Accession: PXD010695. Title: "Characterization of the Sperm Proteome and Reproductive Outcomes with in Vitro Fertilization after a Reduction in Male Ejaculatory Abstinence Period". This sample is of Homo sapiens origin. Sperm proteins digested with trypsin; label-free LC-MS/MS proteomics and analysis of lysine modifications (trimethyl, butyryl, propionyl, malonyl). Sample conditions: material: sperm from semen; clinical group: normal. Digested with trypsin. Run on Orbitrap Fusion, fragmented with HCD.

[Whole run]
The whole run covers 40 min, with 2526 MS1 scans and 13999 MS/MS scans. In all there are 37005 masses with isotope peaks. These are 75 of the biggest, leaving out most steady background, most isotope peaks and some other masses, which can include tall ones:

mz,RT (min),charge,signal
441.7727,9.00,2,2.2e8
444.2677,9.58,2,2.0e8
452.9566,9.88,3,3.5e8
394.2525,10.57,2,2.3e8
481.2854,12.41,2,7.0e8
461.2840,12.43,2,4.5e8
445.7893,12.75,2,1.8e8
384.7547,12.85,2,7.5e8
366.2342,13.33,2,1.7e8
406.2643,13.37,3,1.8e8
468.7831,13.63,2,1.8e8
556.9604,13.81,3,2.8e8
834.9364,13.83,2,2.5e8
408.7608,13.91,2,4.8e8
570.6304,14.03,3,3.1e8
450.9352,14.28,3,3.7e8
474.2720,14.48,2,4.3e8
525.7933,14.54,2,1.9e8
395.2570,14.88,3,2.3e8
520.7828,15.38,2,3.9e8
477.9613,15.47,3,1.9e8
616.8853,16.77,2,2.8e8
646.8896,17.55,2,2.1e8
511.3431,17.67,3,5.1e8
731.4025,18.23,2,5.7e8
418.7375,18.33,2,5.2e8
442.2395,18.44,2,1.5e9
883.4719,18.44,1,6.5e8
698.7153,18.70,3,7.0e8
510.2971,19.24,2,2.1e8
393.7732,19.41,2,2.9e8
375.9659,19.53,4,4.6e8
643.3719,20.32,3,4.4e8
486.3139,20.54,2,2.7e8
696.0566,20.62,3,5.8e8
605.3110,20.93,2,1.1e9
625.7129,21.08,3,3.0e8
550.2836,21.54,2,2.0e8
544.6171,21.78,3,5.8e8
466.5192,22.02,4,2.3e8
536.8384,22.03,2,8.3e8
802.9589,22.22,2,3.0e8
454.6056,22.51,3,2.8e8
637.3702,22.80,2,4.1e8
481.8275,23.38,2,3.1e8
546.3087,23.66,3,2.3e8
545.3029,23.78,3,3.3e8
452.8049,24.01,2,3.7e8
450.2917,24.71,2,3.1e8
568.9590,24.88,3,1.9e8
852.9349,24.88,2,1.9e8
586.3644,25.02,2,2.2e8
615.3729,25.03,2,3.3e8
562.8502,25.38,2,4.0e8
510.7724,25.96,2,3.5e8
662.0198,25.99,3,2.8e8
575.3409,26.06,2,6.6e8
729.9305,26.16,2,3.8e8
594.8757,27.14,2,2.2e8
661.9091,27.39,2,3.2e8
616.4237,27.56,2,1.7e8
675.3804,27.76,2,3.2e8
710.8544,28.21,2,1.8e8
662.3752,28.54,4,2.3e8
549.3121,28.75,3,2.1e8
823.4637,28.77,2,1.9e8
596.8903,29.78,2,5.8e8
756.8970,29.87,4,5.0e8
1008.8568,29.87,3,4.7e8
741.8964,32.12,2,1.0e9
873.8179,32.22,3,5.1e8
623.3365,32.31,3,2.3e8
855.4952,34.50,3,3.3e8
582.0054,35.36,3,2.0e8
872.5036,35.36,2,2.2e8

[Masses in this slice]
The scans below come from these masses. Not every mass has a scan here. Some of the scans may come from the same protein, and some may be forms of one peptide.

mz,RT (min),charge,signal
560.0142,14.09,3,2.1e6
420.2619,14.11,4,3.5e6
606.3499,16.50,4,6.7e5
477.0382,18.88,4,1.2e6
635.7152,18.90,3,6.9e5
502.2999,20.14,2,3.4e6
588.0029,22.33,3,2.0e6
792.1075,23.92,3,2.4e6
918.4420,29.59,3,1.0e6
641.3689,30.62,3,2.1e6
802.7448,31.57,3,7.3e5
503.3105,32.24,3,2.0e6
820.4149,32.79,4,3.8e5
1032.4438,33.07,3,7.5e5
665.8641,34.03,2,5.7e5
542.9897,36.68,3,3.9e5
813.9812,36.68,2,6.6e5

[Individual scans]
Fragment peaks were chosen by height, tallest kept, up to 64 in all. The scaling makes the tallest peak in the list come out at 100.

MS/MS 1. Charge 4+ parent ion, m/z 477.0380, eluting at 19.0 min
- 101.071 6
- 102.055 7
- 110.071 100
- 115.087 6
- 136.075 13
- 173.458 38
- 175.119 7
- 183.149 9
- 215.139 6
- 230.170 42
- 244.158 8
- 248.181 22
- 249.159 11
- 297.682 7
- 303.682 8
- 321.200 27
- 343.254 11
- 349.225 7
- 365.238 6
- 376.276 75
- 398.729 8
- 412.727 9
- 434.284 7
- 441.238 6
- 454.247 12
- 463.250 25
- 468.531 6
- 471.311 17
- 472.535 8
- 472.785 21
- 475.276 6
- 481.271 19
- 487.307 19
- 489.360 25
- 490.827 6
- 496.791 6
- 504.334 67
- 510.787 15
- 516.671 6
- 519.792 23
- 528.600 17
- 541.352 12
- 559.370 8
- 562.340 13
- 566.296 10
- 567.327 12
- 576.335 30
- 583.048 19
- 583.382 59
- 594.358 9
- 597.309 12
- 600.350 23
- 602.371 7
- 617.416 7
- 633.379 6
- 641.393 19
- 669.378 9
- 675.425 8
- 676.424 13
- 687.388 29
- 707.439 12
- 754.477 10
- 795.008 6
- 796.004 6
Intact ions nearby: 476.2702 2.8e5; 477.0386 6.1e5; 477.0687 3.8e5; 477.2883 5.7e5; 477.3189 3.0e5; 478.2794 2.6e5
Peak identities: y1+ +K(+229.16) at 376.276, y2+ +Q at 504.334, y3+ +H at 641.393, y3++ at 321.200, y4+ +L at 754.477, y5++ +L at 434.284, y6++ +L at 490.827, y7++ +T at 541.352, b1+ +(+229.16)-L at 343.254, b2+ +Q at 471.311, b3+ +E at 600.350, b4+ +S at 687.388, b5++ +H at 412.727, b6++ +T at 463.250, b7++ +L at 519.792, b8++ +L at 576.335, y2-NH3+ at 487.307, y2-NH3++ at 244.158, b4-H2O+ at 669.378, b6-H2O++ at 454.247, b7-H2O++ at 510.787, b8-H2O++ at 567.327, precursor-H2O++++ at 472.535, precursor-NH3++++ at 472.785, internal TL at 215.139, imm. Q at 101.071, imm. E at 102.055, imm. H at 110.071, intact tag at 230.170
Shortlist:
1. (+229.16)-LQESHTLLLHQK(+229.16)	confident, 99%
From: Basal body-orientation factor 1 (BBOF1, Q8ND07)

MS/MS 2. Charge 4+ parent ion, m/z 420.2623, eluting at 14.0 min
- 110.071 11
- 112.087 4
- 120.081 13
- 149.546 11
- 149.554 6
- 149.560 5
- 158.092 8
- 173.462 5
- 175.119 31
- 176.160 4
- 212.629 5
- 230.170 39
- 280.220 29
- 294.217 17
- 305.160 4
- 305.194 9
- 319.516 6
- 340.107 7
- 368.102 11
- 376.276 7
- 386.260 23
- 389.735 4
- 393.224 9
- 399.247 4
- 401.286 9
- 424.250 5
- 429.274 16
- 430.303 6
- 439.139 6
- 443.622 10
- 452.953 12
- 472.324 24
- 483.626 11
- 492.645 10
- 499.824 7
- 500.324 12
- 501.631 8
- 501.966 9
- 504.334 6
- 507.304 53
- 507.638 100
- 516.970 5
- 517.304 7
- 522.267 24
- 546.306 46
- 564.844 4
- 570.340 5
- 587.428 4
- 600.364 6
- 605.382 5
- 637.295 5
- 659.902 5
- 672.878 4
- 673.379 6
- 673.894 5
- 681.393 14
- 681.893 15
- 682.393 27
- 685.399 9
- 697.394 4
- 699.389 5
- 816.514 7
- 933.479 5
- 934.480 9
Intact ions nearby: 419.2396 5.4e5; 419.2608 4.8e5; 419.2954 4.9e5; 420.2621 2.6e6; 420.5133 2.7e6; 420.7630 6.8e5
Peak identities: y1+ +R at 175.119, y3+ +AF at 393.224, y4+ +E at 522.267, y5+ +D at 637.295, y7++ +PK(+229.16) at 546.306, b1+ +(+229.16)-K(+229.16) at 587.428, b1++ at 294.217, b4+++ +PK(+229.16)D at 386.260, b5+++ +E at 429.274, b6+++ +A at 452.953, y1-NH3+ at 158.092, y2-NH3+ at 305.160, internal PK(+229.16)DE at 699.389, imm. R-NH3 at 112.087, imm. F at 120.081, intact tag at 230.170
Shortlist:
1. (+229.16)-K(+229.16)PK(+229.16)DEAFR	confident, 99%
From: Signal transducer and activator of transcription 6 (STAT6, P42226)

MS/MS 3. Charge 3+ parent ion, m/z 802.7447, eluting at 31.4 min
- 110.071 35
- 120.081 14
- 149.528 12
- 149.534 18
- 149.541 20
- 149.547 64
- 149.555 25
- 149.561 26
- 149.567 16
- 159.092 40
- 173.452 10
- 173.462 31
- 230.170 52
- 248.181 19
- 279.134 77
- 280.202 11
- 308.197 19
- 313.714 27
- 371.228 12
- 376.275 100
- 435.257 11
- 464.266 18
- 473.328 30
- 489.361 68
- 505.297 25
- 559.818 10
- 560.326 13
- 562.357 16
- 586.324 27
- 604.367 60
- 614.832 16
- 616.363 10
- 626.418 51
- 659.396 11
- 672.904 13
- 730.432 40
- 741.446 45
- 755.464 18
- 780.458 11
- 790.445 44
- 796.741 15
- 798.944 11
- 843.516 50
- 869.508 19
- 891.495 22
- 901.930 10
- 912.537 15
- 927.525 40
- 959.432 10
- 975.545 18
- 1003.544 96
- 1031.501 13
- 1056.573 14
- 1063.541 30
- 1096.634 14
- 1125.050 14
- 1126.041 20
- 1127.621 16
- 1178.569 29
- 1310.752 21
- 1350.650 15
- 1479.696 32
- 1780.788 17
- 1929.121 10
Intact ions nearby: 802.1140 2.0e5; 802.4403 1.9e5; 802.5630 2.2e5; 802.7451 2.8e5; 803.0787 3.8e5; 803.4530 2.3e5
Peak identities: y1+ +K(+229.16) at 376.275, y2+ +L at 489.361, y3+ +H at 626.418, y3++ at 313.714, y4+ +D at 741.446, y4++ at 371.228, y5+ +W at 927.525, y5++ at 464.266, y6+ +E at 1056.573, y8++ +TA at 614.832, y13++ at 901.930, b3+ +(+229.16)-FGA at 505.297, b4+ +V at 604.367, b5+ +W at 790.445, b6+ +T at 891.495, b8+ +GD at 1063.541, b9+ +N(+0.98) at 1178.569, b11+ +TA at 1350.650, b12+ +E at 1479.696, b14+ +WD at 1780.788, b15++ +H at 959.432, precursor-H2O+++ at 796.741, imm. H at 110.071, imm. F at 120.081, imm. W at 159.092, intact tag at 230.170
Shortlist:
1. (+229.16)-FGAVWTGDN(+0.98)TAEWDHLK(+229.16)	confident, 99%
From: Neutral alpha-glucosidase AB (GANAB, Q14697)

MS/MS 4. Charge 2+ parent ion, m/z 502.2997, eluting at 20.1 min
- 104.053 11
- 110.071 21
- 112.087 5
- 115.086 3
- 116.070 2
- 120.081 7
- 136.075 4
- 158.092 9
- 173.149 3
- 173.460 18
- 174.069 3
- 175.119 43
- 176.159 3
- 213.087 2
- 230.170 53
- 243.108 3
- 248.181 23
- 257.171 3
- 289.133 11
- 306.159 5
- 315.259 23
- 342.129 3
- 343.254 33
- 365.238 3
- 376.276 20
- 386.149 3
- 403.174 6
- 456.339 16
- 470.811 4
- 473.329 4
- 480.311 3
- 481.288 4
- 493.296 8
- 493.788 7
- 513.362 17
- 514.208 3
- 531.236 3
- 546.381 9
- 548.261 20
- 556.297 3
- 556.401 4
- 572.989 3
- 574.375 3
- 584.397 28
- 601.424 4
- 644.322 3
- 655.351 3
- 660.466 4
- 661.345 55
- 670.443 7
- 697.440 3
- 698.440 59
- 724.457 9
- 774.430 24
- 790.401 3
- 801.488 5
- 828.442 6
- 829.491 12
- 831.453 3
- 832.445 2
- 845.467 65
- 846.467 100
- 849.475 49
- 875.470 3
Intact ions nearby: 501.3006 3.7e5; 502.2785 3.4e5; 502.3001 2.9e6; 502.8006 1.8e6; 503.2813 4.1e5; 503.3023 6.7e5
Peak identities: y1+ +R at 175.119, y2+ +M at 306.159, y5+ +GAN at 548.261, y6+ +I at 661.345, b1+ +(+229.16)-I at 343.254, b2+ +I at 456.339, b3+ +G at 513.362, b4+ +A at 584.397, b5+ +N at 698.440, y1-NH3+ at 158.092, y2-NH3+ at 289.133, y3-NH3+ at 403.174, y5-NH3+ at 531.236, y6-NH3+ at 644.322, a1+ at 315.259, a4+ at 556.401, a5+ at 670.443, precursor-H2O++ at 493.296, precursor-NH3++ at 493.788, internal GAN at 243.108, imm. M at 104.053, imm. R-NH3 at 112.087, intact tag at 230.170
Shortlist:
1. (+229.16)-IIGANMR	confident, 99%
From: Unconventional myosin-Va (MYO5A, Q9Y4I1) (or a close relative)

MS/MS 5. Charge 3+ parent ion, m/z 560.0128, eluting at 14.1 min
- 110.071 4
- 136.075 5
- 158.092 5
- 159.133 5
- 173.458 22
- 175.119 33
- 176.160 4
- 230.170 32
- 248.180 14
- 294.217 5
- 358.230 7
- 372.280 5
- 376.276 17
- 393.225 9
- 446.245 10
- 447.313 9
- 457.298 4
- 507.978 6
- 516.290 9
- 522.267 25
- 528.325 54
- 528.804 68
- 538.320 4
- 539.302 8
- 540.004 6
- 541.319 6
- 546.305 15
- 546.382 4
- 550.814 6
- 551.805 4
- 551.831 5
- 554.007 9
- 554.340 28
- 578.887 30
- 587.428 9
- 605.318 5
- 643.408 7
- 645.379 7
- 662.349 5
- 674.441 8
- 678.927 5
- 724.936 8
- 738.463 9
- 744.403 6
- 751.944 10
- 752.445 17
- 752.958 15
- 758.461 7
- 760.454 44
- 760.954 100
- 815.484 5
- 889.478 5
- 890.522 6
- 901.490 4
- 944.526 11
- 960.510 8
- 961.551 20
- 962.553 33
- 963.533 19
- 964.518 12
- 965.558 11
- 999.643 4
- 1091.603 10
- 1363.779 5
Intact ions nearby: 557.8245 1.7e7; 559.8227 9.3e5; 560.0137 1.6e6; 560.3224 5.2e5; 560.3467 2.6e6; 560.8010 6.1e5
Same neutral mass as scan 2, in a different charge state and at about the same time. The peaks in common include that scan's b1+, b1++, y1+, y3+, y4+ and y7++.
Peak identities: y1+ +R at 175.119, y3+ +AF at 393.225, y4+ +E at 522.267, y7+ +PK(+229.16)D at 1091.603, y7++ at 546.305, b1+ +(+229.16)-K(+229.16) at 587.428, b1++ at 294.217, b4++ +PK(+229.16)D at 578.887, b5++ +E at 643.408, b6++ +A at 678.927, y1-NH3+ at 158.092, precursor-H2O+++ at 554.007, precursor-NH3+++ at 554.340, intact tag at 230.170
Shortlist:
1. (+229.16)-K(+229.16)PK(+229.16)DEAFR	probable, 95%
From: Signal transducer and activator of transcription 6 (STAT6, P42226)

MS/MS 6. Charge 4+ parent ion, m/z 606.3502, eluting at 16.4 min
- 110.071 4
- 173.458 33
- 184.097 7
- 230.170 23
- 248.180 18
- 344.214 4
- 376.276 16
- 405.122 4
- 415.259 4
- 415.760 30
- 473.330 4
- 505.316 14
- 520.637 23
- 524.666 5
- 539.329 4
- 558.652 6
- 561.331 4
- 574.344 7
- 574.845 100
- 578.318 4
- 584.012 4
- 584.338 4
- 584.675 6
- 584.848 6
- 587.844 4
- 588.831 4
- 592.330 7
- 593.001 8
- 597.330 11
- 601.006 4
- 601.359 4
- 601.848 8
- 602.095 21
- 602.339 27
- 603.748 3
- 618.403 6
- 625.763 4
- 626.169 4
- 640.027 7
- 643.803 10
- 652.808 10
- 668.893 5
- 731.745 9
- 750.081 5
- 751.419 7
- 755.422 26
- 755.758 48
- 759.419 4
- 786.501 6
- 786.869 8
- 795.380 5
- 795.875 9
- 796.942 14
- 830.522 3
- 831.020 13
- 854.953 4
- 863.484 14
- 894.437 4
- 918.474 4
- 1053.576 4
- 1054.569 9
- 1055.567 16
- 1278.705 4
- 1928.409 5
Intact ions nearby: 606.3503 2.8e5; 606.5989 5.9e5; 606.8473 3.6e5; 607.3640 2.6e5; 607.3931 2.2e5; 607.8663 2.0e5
Peak identities: y1+ +K(+229.16) at 376.276, y2+ +E at 505.316, y3+ +I at 618.403, y5+ +NM at 863.484, y9++ at 796.942, y11++ +QD at 918.474, b3+ +(+229.16)-K(+229.16)QD at 830.522, b3++ at 415.760, b7+++ at 520.637, b8+++ +N at 558.652, b9+++ +M at 602.339, b10+++ +I at 640.027, precursor-H2O++++ at 601.848, precursor-NH3++++ at 602.095, intact tag at 230.170
Shortlist:
1. (+229.16)-K(+229.16)QDQEK(+229.16)DNMIEK(+229.16)	confident, 98%
From: Basal body-orientation factor 1 (BBOF1, Q8ND07)

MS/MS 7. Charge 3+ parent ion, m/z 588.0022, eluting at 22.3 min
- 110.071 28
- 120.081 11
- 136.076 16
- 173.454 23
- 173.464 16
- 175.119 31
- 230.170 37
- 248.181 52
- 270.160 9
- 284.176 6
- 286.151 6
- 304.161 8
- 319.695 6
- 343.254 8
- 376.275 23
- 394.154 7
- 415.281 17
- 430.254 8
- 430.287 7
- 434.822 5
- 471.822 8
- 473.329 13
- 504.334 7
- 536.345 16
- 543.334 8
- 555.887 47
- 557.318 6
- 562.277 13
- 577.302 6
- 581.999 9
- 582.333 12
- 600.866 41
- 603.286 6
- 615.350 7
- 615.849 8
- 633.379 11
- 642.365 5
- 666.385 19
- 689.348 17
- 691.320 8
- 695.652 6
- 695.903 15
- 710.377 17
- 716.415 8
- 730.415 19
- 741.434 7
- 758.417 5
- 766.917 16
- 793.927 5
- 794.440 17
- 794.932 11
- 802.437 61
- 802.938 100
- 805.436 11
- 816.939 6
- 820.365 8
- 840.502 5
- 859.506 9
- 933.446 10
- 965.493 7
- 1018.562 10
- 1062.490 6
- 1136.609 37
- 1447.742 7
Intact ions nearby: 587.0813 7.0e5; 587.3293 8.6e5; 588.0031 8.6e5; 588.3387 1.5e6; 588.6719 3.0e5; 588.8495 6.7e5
Peak identities: y1+ +R at 175.119, y4+ +MQQ at 562.277, y5+ +E at 691.320, y6+ +E at 820.365, y7+ +L at 933.446, y8+ +E at 1062.490, y9++ +K(+229.16) at 710.377, b1+ +(+229.16)-I at 343.254, b3++ +K(+229.16)E at 415.281, b4++ +L at 471.822, b5++ +E at 536.345, b6++ +E at 600.866, b7++ +M at 666.385, b8++ +Q at 730.415, b9++ +Q at 794.440, y2-NH3+ at 286.151, precursor-H2O+++ at 581.999, precursor-NH3+++ at 582.333, intact tag at 230.170
Shortlist:
1. (+229.16)-IK(+229.16)ELEEMQQR	confident, 99%
From: Differentially expressed in FDCP 6 homolog (DEF6, Q9H4E7)

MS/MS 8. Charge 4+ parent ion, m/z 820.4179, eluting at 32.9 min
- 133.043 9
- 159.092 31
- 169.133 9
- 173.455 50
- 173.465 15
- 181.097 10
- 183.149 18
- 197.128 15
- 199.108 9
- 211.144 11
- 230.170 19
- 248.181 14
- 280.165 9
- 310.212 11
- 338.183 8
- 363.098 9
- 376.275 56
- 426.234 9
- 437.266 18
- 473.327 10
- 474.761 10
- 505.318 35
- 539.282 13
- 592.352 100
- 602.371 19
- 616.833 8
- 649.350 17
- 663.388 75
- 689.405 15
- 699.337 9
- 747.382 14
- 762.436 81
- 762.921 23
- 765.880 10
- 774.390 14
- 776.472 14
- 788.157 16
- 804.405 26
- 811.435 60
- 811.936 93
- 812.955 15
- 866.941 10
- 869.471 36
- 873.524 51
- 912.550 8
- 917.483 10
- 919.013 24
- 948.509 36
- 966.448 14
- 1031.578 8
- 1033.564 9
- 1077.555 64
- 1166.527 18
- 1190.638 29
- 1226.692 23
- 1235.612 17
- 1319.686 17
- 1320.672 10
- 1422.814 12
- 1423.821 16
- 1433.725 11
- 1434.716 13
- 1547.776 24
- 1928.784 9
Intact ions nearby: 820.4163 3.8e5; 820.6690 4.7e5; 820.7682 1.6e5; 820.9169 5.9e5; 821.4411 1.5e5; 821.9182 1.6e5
Peak identities: y1+ +K(+229.16) at 376.275, y2+ +E at 505.318, y3+ +S at 592.352, y4+ +A at 663.388, y5+ +L at 776.472, y6+ +P at 873.524, y6++ at 437.266, y7+ +C(+57.02) at 1033.564, y9+ +SD at 1235.612, y11+ +QA at 1434.716, b5+ at 649.350, b6+ +L at 762.436, b7+ +W at 948.509, b8+ +E at 1077.555, b9+ +I at 1190.638, b10+ +E at 1319.686, b11+ +N at 1433.725, b12+ +N at 1547.776, internal PT-H2O at 181.097, internal PL-CO at 183.149, internal PT at 199.108, internal PL at 211.144, internal SDC(+57.02) at 363.098, internal PTVQ at 426.234, imm. C(cam) at 133.043, imm. W at 159.092, intact tag at 230.170
Shortlist:
1. (+229.16)-GFSAGLWEIENNPTVQASDC(+57.02)PLASEK(+229.16)	confident, 99%
From: Hepatoma-derived growth factor-like protein 1 (HDGFL1, Q5TGJ6)

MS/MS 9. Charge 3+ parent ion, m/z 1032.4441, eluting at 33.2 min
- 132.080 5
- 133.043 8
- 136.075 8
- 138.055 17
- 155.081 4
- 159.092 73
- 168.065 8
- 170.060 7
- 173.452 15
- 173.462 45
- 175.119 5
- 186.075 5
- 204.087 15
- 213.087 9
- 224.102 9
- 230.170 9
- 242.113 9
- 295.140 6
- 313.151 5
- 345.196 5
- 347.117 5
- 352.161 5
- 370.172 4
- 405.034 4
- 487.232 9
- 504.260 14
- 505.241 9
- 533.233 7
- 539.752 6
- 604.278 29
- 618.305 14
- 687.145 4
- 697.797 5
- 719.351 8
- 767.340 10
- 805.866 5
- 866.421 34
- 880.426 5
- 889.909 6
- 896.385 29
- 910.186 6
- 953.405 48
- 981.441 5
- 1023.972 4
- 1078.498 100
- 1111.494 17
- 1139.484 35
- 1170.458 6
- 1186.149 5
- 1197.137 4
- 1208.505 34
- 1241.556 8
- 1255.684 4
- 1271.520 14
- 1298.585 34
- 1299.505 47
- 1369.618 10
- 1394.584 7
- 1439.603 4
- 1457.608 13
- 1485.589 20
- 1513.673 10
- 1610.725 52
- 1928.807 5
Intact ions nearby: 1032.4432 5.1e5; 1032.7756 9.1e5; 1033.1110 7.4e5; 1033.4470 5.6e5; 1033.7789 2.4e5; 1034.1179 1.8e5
Peak identities: y1+ +R at 175.119, y4+ +PTM at 504.260, y5+ +N at 618.305, y6+ +T at 719.351, y7+ +F at 866.421, y8+ +D at 981.441, y9+ +P at 1078.498, y9++ at 539.752, y10+ +Y at 1241.556, y11+ +G at 1298.585, y12+ +A at 1369.618, y14+ +GS at 1513.673, y15+ +P at 1610.725, y15++ at 805.866, b1+ +(+229.16)-D at 345.196, b4+ +GSD at 604.278, b5+ +Y at 767.340, b6+ +E at 896.385, b7+ +G at 953.405, b8+ +W at 1139.484, b9+ +C(+57.02) at 1299.505, b10+ +W at 1485.589, y4-NH3+ at 487.232, y16-H2O++ at 889.909, a8+ at 1111.494, a9+ at 1271.520, a10+ at 1457.608, internal PG at 155.081, internal PD at 213.087, internal PGS-H2O at 224.102, internal PGS at 242.113, internal TNP-H2O at 295.140, internal TNP at 313.151, internal WC(+57.02) at 347.117, internal PGSAG at 370.172, internal PGSAGY at 533.233, imm. C(cam) at 133.043, imm. Y at 136.075, imm. W at 159.092, intact tag at 230.170
Shortlist:
1. (+229.16)-DGSDYEGWC(+57.02)WPGSAGYPDFTNPTMR	confident, 99%
From: Neutral alpha-glucosidase AB (GANAB, Q14697)

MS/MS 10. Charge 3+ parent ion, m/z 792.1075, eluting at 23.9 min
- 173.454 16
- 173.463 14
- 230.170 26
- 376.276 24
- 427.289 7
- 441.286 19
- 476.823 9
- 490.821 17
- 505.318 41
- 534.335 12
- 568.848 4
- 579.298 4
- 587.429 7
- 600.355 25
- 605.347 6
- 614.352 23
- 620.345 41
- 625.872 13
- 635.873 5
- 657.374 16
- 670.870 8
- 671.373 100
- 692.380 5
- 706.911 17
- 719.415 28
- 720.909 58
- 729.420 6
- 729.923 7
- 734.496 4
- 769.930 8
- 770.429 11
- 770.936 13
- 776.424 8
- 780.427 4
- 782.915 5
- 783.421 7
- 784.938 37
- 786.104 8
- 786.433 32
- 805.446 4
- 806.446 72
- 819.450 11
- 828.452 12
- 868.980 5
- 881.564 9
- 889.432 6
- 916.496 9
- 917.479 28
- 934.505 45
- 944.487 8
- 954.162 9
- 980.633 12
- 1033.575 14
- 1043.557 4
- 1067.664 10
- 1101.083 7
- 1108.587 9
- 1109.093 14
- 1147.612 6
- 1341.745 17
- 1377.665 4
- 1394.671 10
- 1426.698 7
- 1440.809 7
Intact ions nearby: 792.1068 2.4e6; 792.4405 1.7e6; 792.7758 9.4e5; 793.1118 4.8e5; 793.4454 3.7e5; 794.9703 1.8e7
Peak identities: y1+ +K(+229.16) at 376.276, y2+ +E at 505.318, y3+ +D at 620.345, y4+ +V at 719.415, y5+ +S at 806.446, y6+ +Q at 934.505, y7+ +V at 1033.575, y8+ +N at 1147.612, y10+ +SC(+57.02) at 1394.671, b1+ +(+229.16)-K(+229.16) at 587.429, b2+ +F at 734.496, b3+ +F at 881.564, b3++ at 441.286, b4+ +V at 980.633, b4++ at 490.821, b5+ +S at 1067.664, b5++ at 534.335, b6++ +C(+57.02) at 614.352, b7+ +N at 1341.745, b7++ at 671.373, b8+ +V at 1440.809, b8++ at 720.909, b9++ +Q at 784.938, b10++ +S at 828.452, y6-H2O+ at 916.496, y6-NH3+ at 917.479, b6-H2O++ at 605.347, b9-NH3++ at 776.424, b10-H2O++ at 819.450, b11-H2O++ at 868.980, precursor-H2O+++ at 786.104, precursor-NH3+++ at 786.433, intact tag at 230.170
Shortlist:
1. (+229.16)-K(+229.16)FFVSC(+57.02)NVQSVDEK(+229.16)	confident, 99%
From: Acyl-coenzyme A thioesterase THEM4 (THEM4, Q5T1C6)

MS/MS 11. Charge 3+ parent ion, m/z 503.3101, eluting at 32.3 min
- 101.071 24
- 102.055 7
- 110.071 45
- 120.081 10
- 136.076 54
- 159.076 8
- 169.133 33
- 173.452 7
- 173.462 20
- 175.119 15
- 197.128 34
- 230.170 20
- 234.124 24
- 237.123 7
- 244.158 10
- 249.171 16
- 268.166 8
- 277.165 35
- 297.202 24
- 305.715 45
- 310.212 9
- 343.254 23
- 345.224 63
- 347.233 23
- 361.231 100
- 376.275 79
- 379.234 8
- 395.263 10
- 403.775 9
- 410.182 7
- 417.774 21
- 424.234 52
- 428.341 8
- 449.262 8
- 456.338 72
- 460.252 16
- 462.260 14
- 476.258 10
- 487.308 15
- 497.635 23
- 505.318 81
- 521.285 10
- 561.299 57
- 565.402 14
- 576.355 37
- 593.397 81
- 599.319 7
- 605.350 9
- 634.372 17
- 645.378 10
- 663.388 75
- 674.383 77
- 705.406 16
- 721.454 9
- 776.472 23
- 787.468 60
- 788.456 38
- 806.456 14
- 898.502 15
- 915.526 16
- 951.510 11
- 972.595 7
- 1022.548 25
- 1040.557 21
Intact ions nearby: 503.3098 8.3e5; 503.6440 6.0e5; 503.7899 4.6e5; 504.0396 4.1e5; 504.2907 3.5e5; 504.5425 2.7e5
Peak identities: y1+ +R at 175.119, y3+ +IG at 345.224, y4+ +D at 460.252, y5+ +T at 561.299, y6+ +L at 674.383, y7+ +L at 787.468, y8+ +Q at 915.526, b1+ +(+229.16)-L at 343.254, b2+ +I at 456.338, b3+ +H at 593.397, b3++ at 297.202, b4+ +Q at 721.454, b4++ at 361.231, b5++ +L at 417.774, y8-NH3+ at 898.502, y8-H2O++ at 449.262, a2+ at 428.341, a3+ at 565.402, precursor-NH3+++ at 497.635, imm. Q at 101.071, imm. H at 110.071, intact tag at 230.170
Shortlist:
1. (+229.16)-LIHQLLTDIGR	confident, 99%
From: Serine/threonine-protein kinase mTOR (MTOR, P42345)

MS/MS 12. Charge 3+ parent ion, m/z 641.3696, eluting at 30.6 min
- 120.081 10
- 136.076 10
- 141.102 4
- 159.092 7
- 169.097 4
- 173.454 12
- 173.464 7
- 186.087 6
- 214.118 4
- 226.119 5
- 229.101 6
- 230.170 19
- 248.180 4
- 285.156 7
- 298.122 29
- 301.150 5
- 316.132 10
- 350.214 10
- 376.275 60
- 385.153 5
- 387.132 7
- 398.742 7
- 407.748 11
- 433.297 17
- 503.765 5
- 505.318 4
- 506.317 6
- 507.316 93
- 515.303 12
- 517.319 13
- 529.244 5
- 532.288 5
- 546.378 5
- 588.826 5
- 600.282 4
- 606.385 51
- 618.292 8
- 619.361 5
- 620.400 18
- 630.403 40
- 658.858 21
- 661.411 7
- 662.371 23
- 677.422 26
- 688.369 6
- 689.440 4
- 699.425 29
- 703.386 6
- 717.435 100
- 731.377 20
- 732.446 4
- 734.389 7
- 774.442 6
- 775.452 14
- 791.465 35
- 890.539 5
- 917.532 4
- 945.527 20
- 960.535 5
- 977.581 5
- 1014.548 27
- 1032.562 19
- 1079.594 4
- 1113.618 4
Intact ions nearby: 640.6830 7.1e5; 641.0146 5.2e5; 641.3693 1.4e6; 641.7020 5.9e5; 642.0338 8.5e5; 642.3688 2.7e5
Peak identities: y1+ +K(+229.16) at 376.275, y2+ +M at 507.316, y3+ +V at 606.385, y4+ +A at 677.422, y5+ +N at 791.465, y6+ +V at 890.539, y11++ at 703.386, b3+ +(+229.16)-SSL at 517.319, b4+ +L at 630.403, b5+ +S at 717.435, b7+ +PM at 945.527, b8+ +S at 1032.562, y5-NH3+ at 774.442, y7-NH3+ at 960.535, b5-H2O+ at 699.425, b8-H2O+ at 1014.548, b9-H2O+ at 1113.618, a5+ at 689.440, a7+ at 917.532, internal NA at 186.087, internal VN at 214.118, internal PM at 229.101, internal VNA at 285.156, internal SPM-H2O at 298.122, internal SVN at 301.150, internal SPM at 316.132, internal PMSVN at 529.244, internal PMSVNA at 600.282, intact tag at 230.170
Shortlist:
1. (+229.16)-SSLLSPMSVNAVMK(+229.16)	confident, 99%
From: T-complex protein 1 subunit delta (CCT4, P50991)

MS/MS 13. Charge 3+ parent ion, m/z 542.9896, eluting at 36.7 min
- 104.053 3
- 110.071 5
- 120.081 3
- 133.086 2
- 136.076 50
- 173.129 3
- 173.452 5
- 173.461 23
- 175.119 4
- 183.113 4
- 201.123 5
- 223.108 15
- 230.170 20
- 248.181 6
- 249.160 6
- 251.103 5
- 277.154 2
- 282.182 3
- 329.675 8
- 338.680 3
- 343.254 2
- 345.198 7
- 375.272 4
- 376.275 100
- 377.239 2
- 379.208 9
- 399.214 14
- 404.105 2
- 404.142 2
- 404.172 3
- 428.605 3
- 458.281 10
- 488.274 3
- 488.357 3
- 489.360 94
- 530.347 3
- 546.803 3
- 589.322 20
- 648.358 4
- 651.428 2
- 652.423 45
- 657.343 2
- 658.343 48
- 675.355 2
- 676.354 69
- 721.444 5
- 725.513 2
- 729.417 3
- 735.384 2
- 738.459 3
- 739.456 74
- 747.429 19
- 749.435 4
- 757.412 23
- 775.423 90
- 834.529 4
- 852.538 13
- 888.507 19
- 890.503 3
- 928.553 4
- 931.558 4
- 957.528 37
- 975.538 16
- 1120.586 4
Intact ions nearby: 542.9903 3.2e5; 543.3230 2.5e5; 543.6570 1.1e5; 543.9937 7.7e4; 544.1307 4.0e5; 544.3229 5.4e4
Peak identities: y1+ +K(+229.16) at 376.275, y2+ +L at 489.360, y3+ +Y at 652.423, y4+ +S at 739.456, y5+ +L at 852.538, b1+ +(+229.16)-D at 345.198, b2+ +I at 458.281, b3+ +M at 589.322, b4+ +S at 676.354, b5+ +V at 775.423, b6+ +L at 888.507, b7+ +S at 975.538, y4-H2O+ at 721.444, y5-H2O+ at 834.529, b4-H2O+ at 658.343, b5-H2O+ at 757.412, b7-H2O+ at 957.528, b8-H2O+ at 1120.586, a4+ at 648.358, a5+ at 747.429, internal LS-CO at 173.129, internal LS-H2O at 183.113, internal LS at 201.123, internal SY-CO at 223.108, internal YL-CO at 249.160, internal SY at 251.103, internal YL at 277.154, imm. M at 104.053, imm. Y at 136.076, intact tag at 230.170
Shortlist:
1. (+229.16)-DIMSVLSYLK(+229.16)	confident, 99%
From: Basal body-orientation factor 1 (BBOF1, Q8ND07)

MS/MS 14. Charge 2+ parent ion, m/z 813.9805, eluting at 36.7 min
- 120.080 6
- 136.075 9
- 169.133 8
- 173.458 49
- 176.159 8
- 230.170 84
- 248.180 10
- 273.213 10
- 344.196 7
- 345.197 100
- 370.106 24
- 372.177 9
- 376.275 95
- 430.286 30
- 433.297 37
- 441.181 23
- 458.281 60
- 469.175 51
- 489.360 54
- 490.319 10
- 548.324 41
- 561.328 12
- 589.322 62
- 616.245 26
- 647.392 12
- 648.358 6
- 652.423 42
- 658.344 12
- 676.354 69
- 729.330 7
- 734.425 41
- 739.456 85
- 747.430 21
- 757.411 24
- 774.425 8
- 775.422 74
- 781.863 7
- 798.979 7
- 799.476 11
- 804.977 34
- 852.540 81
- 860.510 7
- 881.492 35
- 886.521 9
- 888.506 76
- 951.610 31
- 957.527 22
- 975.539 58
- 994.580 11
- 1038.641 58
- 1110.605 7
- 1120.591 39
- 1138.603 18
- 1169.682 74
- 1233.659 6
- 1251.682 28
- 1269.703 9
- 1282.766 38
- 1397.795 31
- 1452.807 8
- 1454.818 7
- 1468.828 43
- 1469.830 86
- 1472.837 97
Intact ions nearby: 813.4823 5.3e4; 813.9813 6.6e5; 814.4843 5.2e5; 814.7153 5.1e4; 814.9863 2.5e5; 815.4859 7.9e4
Same neutral mass as scan 13, at another charge and at about the same time. Recurring here: scan 13's b5+, b6+, b7+, y1+, y2+, y3+, y4+ and y5+.
Peak identities: y1+ +K(+229.16) at 376.275, y2+ +L at 489.360, y3+ +Y at 652.423, y4+ +S at 739.456, y5+ +L at 852.540, y6+ +V at 951.610, y7+ +S at 1038.641, y8+ +M at 1169.682, y9+ +I at 1282.766, b1+ +(+229.16)-D at 345.197, b2+ +I at 458.281, b3+ +M at 589.322, b4+ +S at 676.354, b5+ +V at 775.422, b6+ +L at 888.506, b7+ +S at 975.539, b8+ +Y at 1138.603, b9+ +L at 1251.682, b4-H2O+ at 658.344, b5-H2O+ at 757.411, b7-H2O+ at 957.527, b8-H2O+ at 1120.591, a2+ at 430.286, a3+ at 561.328, a4+ at 648.358, a5+ at 747.430, a6+ at 860.510, a8+ at 1110.605, precursor-H2O++ at 804.977, imm. Y at 136.075, intact tag at 230.170
Shortlist:
1. (+229.16)-DIMSVLSYLK(+229.16)	confident, 99%
From: Basal body-orientation factor 1 (BBOF1, Q8ND07)

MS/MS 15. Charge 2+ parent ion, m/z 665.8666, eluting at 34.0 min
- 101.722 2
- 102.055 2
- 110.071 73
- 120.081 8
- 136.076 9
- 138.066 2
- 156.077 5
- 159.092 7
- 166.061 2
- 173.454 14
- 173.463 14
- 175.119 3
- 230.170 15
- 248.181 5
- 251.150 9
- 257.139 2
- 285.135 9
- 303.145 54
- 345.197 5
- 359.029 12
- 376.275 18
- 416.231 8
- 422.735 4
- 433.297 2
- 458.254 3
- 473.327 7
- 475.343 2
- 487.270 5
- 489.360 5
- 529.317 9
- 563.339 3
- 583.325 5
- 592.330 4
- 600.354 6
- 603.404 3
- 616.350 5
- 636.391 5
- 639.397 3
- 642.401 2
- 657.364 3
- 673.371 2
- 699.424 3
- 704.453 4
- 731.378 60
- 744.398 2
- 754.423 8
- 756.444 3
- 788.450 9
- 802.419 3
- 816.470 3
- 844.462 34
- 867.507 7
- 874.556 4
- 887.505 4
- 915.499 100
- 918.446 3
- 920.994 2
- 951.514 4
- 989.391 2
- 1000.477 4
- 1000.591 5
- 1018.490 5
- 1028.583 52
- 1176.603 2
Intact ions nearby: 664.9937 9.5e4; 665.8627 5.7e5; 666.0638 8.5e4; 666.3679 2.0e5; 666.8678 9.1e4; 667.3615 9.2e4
Peak identities: y2+ +HF at 303.145, y4+ +AL at 487.270, y5+ +L at 600.354, y8++ +LSD at 458.254, b1+ +(+229.16)-D at 345.197, b2+ +A at 416.231, b3+ +L at 529.317, b4+ +S at 616.350, b5+ +D at 731.378, b6+ +L at 844.462, b7+ +A at 915.499, b8+ +L at 1028.583, b9++ +H at 583.325, y2-H2O+ at 285.135, a6+ at 816.470, a7+ at 887.505, a8+ at 1000.591, internal LH at 251.150, imm. H at 110.071, imm. F at 120.081, intact tag at 230.170
Shortlist:
1. (+229.16)-DALSDLALHF	confident, 99%
From: T-complex protein 1 subunit delta (CCT4, P50991)

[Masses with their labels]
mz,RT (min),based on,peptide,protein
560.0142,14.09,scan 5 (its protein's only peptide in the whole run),(+229.16)-K(+229.16)PK(+229.16)DEAFR,STAT6 (rests on one peptide)
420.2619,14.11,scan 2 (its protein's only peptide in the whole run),(+229.16)-K(+229.16)PK(+229.16)DEAFR,STAT6 (rests on one peptide)
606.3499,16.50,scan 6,(+229.16)-K(+229.16)QDQEK(+229.16)DNMIEK(+229.16),BBOF1
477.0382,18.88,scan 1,(+229.16)-LQESHTLLLHQK(+229.16),BBOF1
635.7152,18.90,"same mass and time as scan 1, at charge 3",(+229.16)-LQESHTLLLHQK(+229.16),BBOF1
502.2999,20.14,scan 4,(+229.16)-IIGANMR,MYO5A (or a close relative)
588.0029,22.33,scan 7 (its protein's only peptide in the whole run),(+229.16)-IK(+229.16)ELEEMQQR,DEF6 (rests on one peptide)
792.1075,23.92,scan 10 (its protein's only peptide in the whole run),(+229.16)-K(+229.16)FFVSC(+57.02)NVQSVDEK(+229.16),THEM4 (rests on one peptide)
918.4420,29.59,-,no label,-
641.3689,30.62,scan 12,(+229.16)-SSLLSPMSVNAVMK(+229.16),CCT4
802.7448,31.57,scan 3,(+229.16)-FGAVWTGDN(+0.98)TAEWDHLK(+229.16),GANAB
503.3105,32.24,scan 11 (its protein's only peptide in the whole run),(+229.16)-LIHQLLTDIGR,MTOR (rests on one peptide)
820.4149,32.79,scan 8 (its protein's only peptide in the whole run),(+229.16)-GFSAGLWEIENNPTVQASDC(+57.02)PLASEK(+229.16),HDGFL1 (rests on one peptide)
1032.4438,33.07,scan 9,(+229.16)-DGSDYEGWC(+57.02)WPGSAGYPDFTNPTMR,GANAB
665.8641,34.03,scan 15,(+229.16)-DALSDLALHF,CCT4
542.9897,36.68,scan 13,(+229.16)-DIMSVLSYLK(+229.16),BBOF1
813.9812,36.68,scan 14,(+229.16)-DIMSVLSYLK(+229.16),BBOF1

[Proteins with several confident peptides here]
- Scans 1, 6, 13 and 14: 3 peptides of Basal body-orientation factor 1 (BBOF1, Q8ND07). These scans cover residues 77-98 and 253-264 of its 529 residues.
- Scans 3 and 9: 2 peptides of Neutral alpha-glucosidase AB (GANAB, Q14697). These scans cover residues 494-518 and 611-627 of its 944 residues.
- Scans 12 and 15: 2 peptides of T-complex protein 1 subunit delta (CCT4, P50991). These scans cover residues 180-193 and 307-316 of its 539 residues.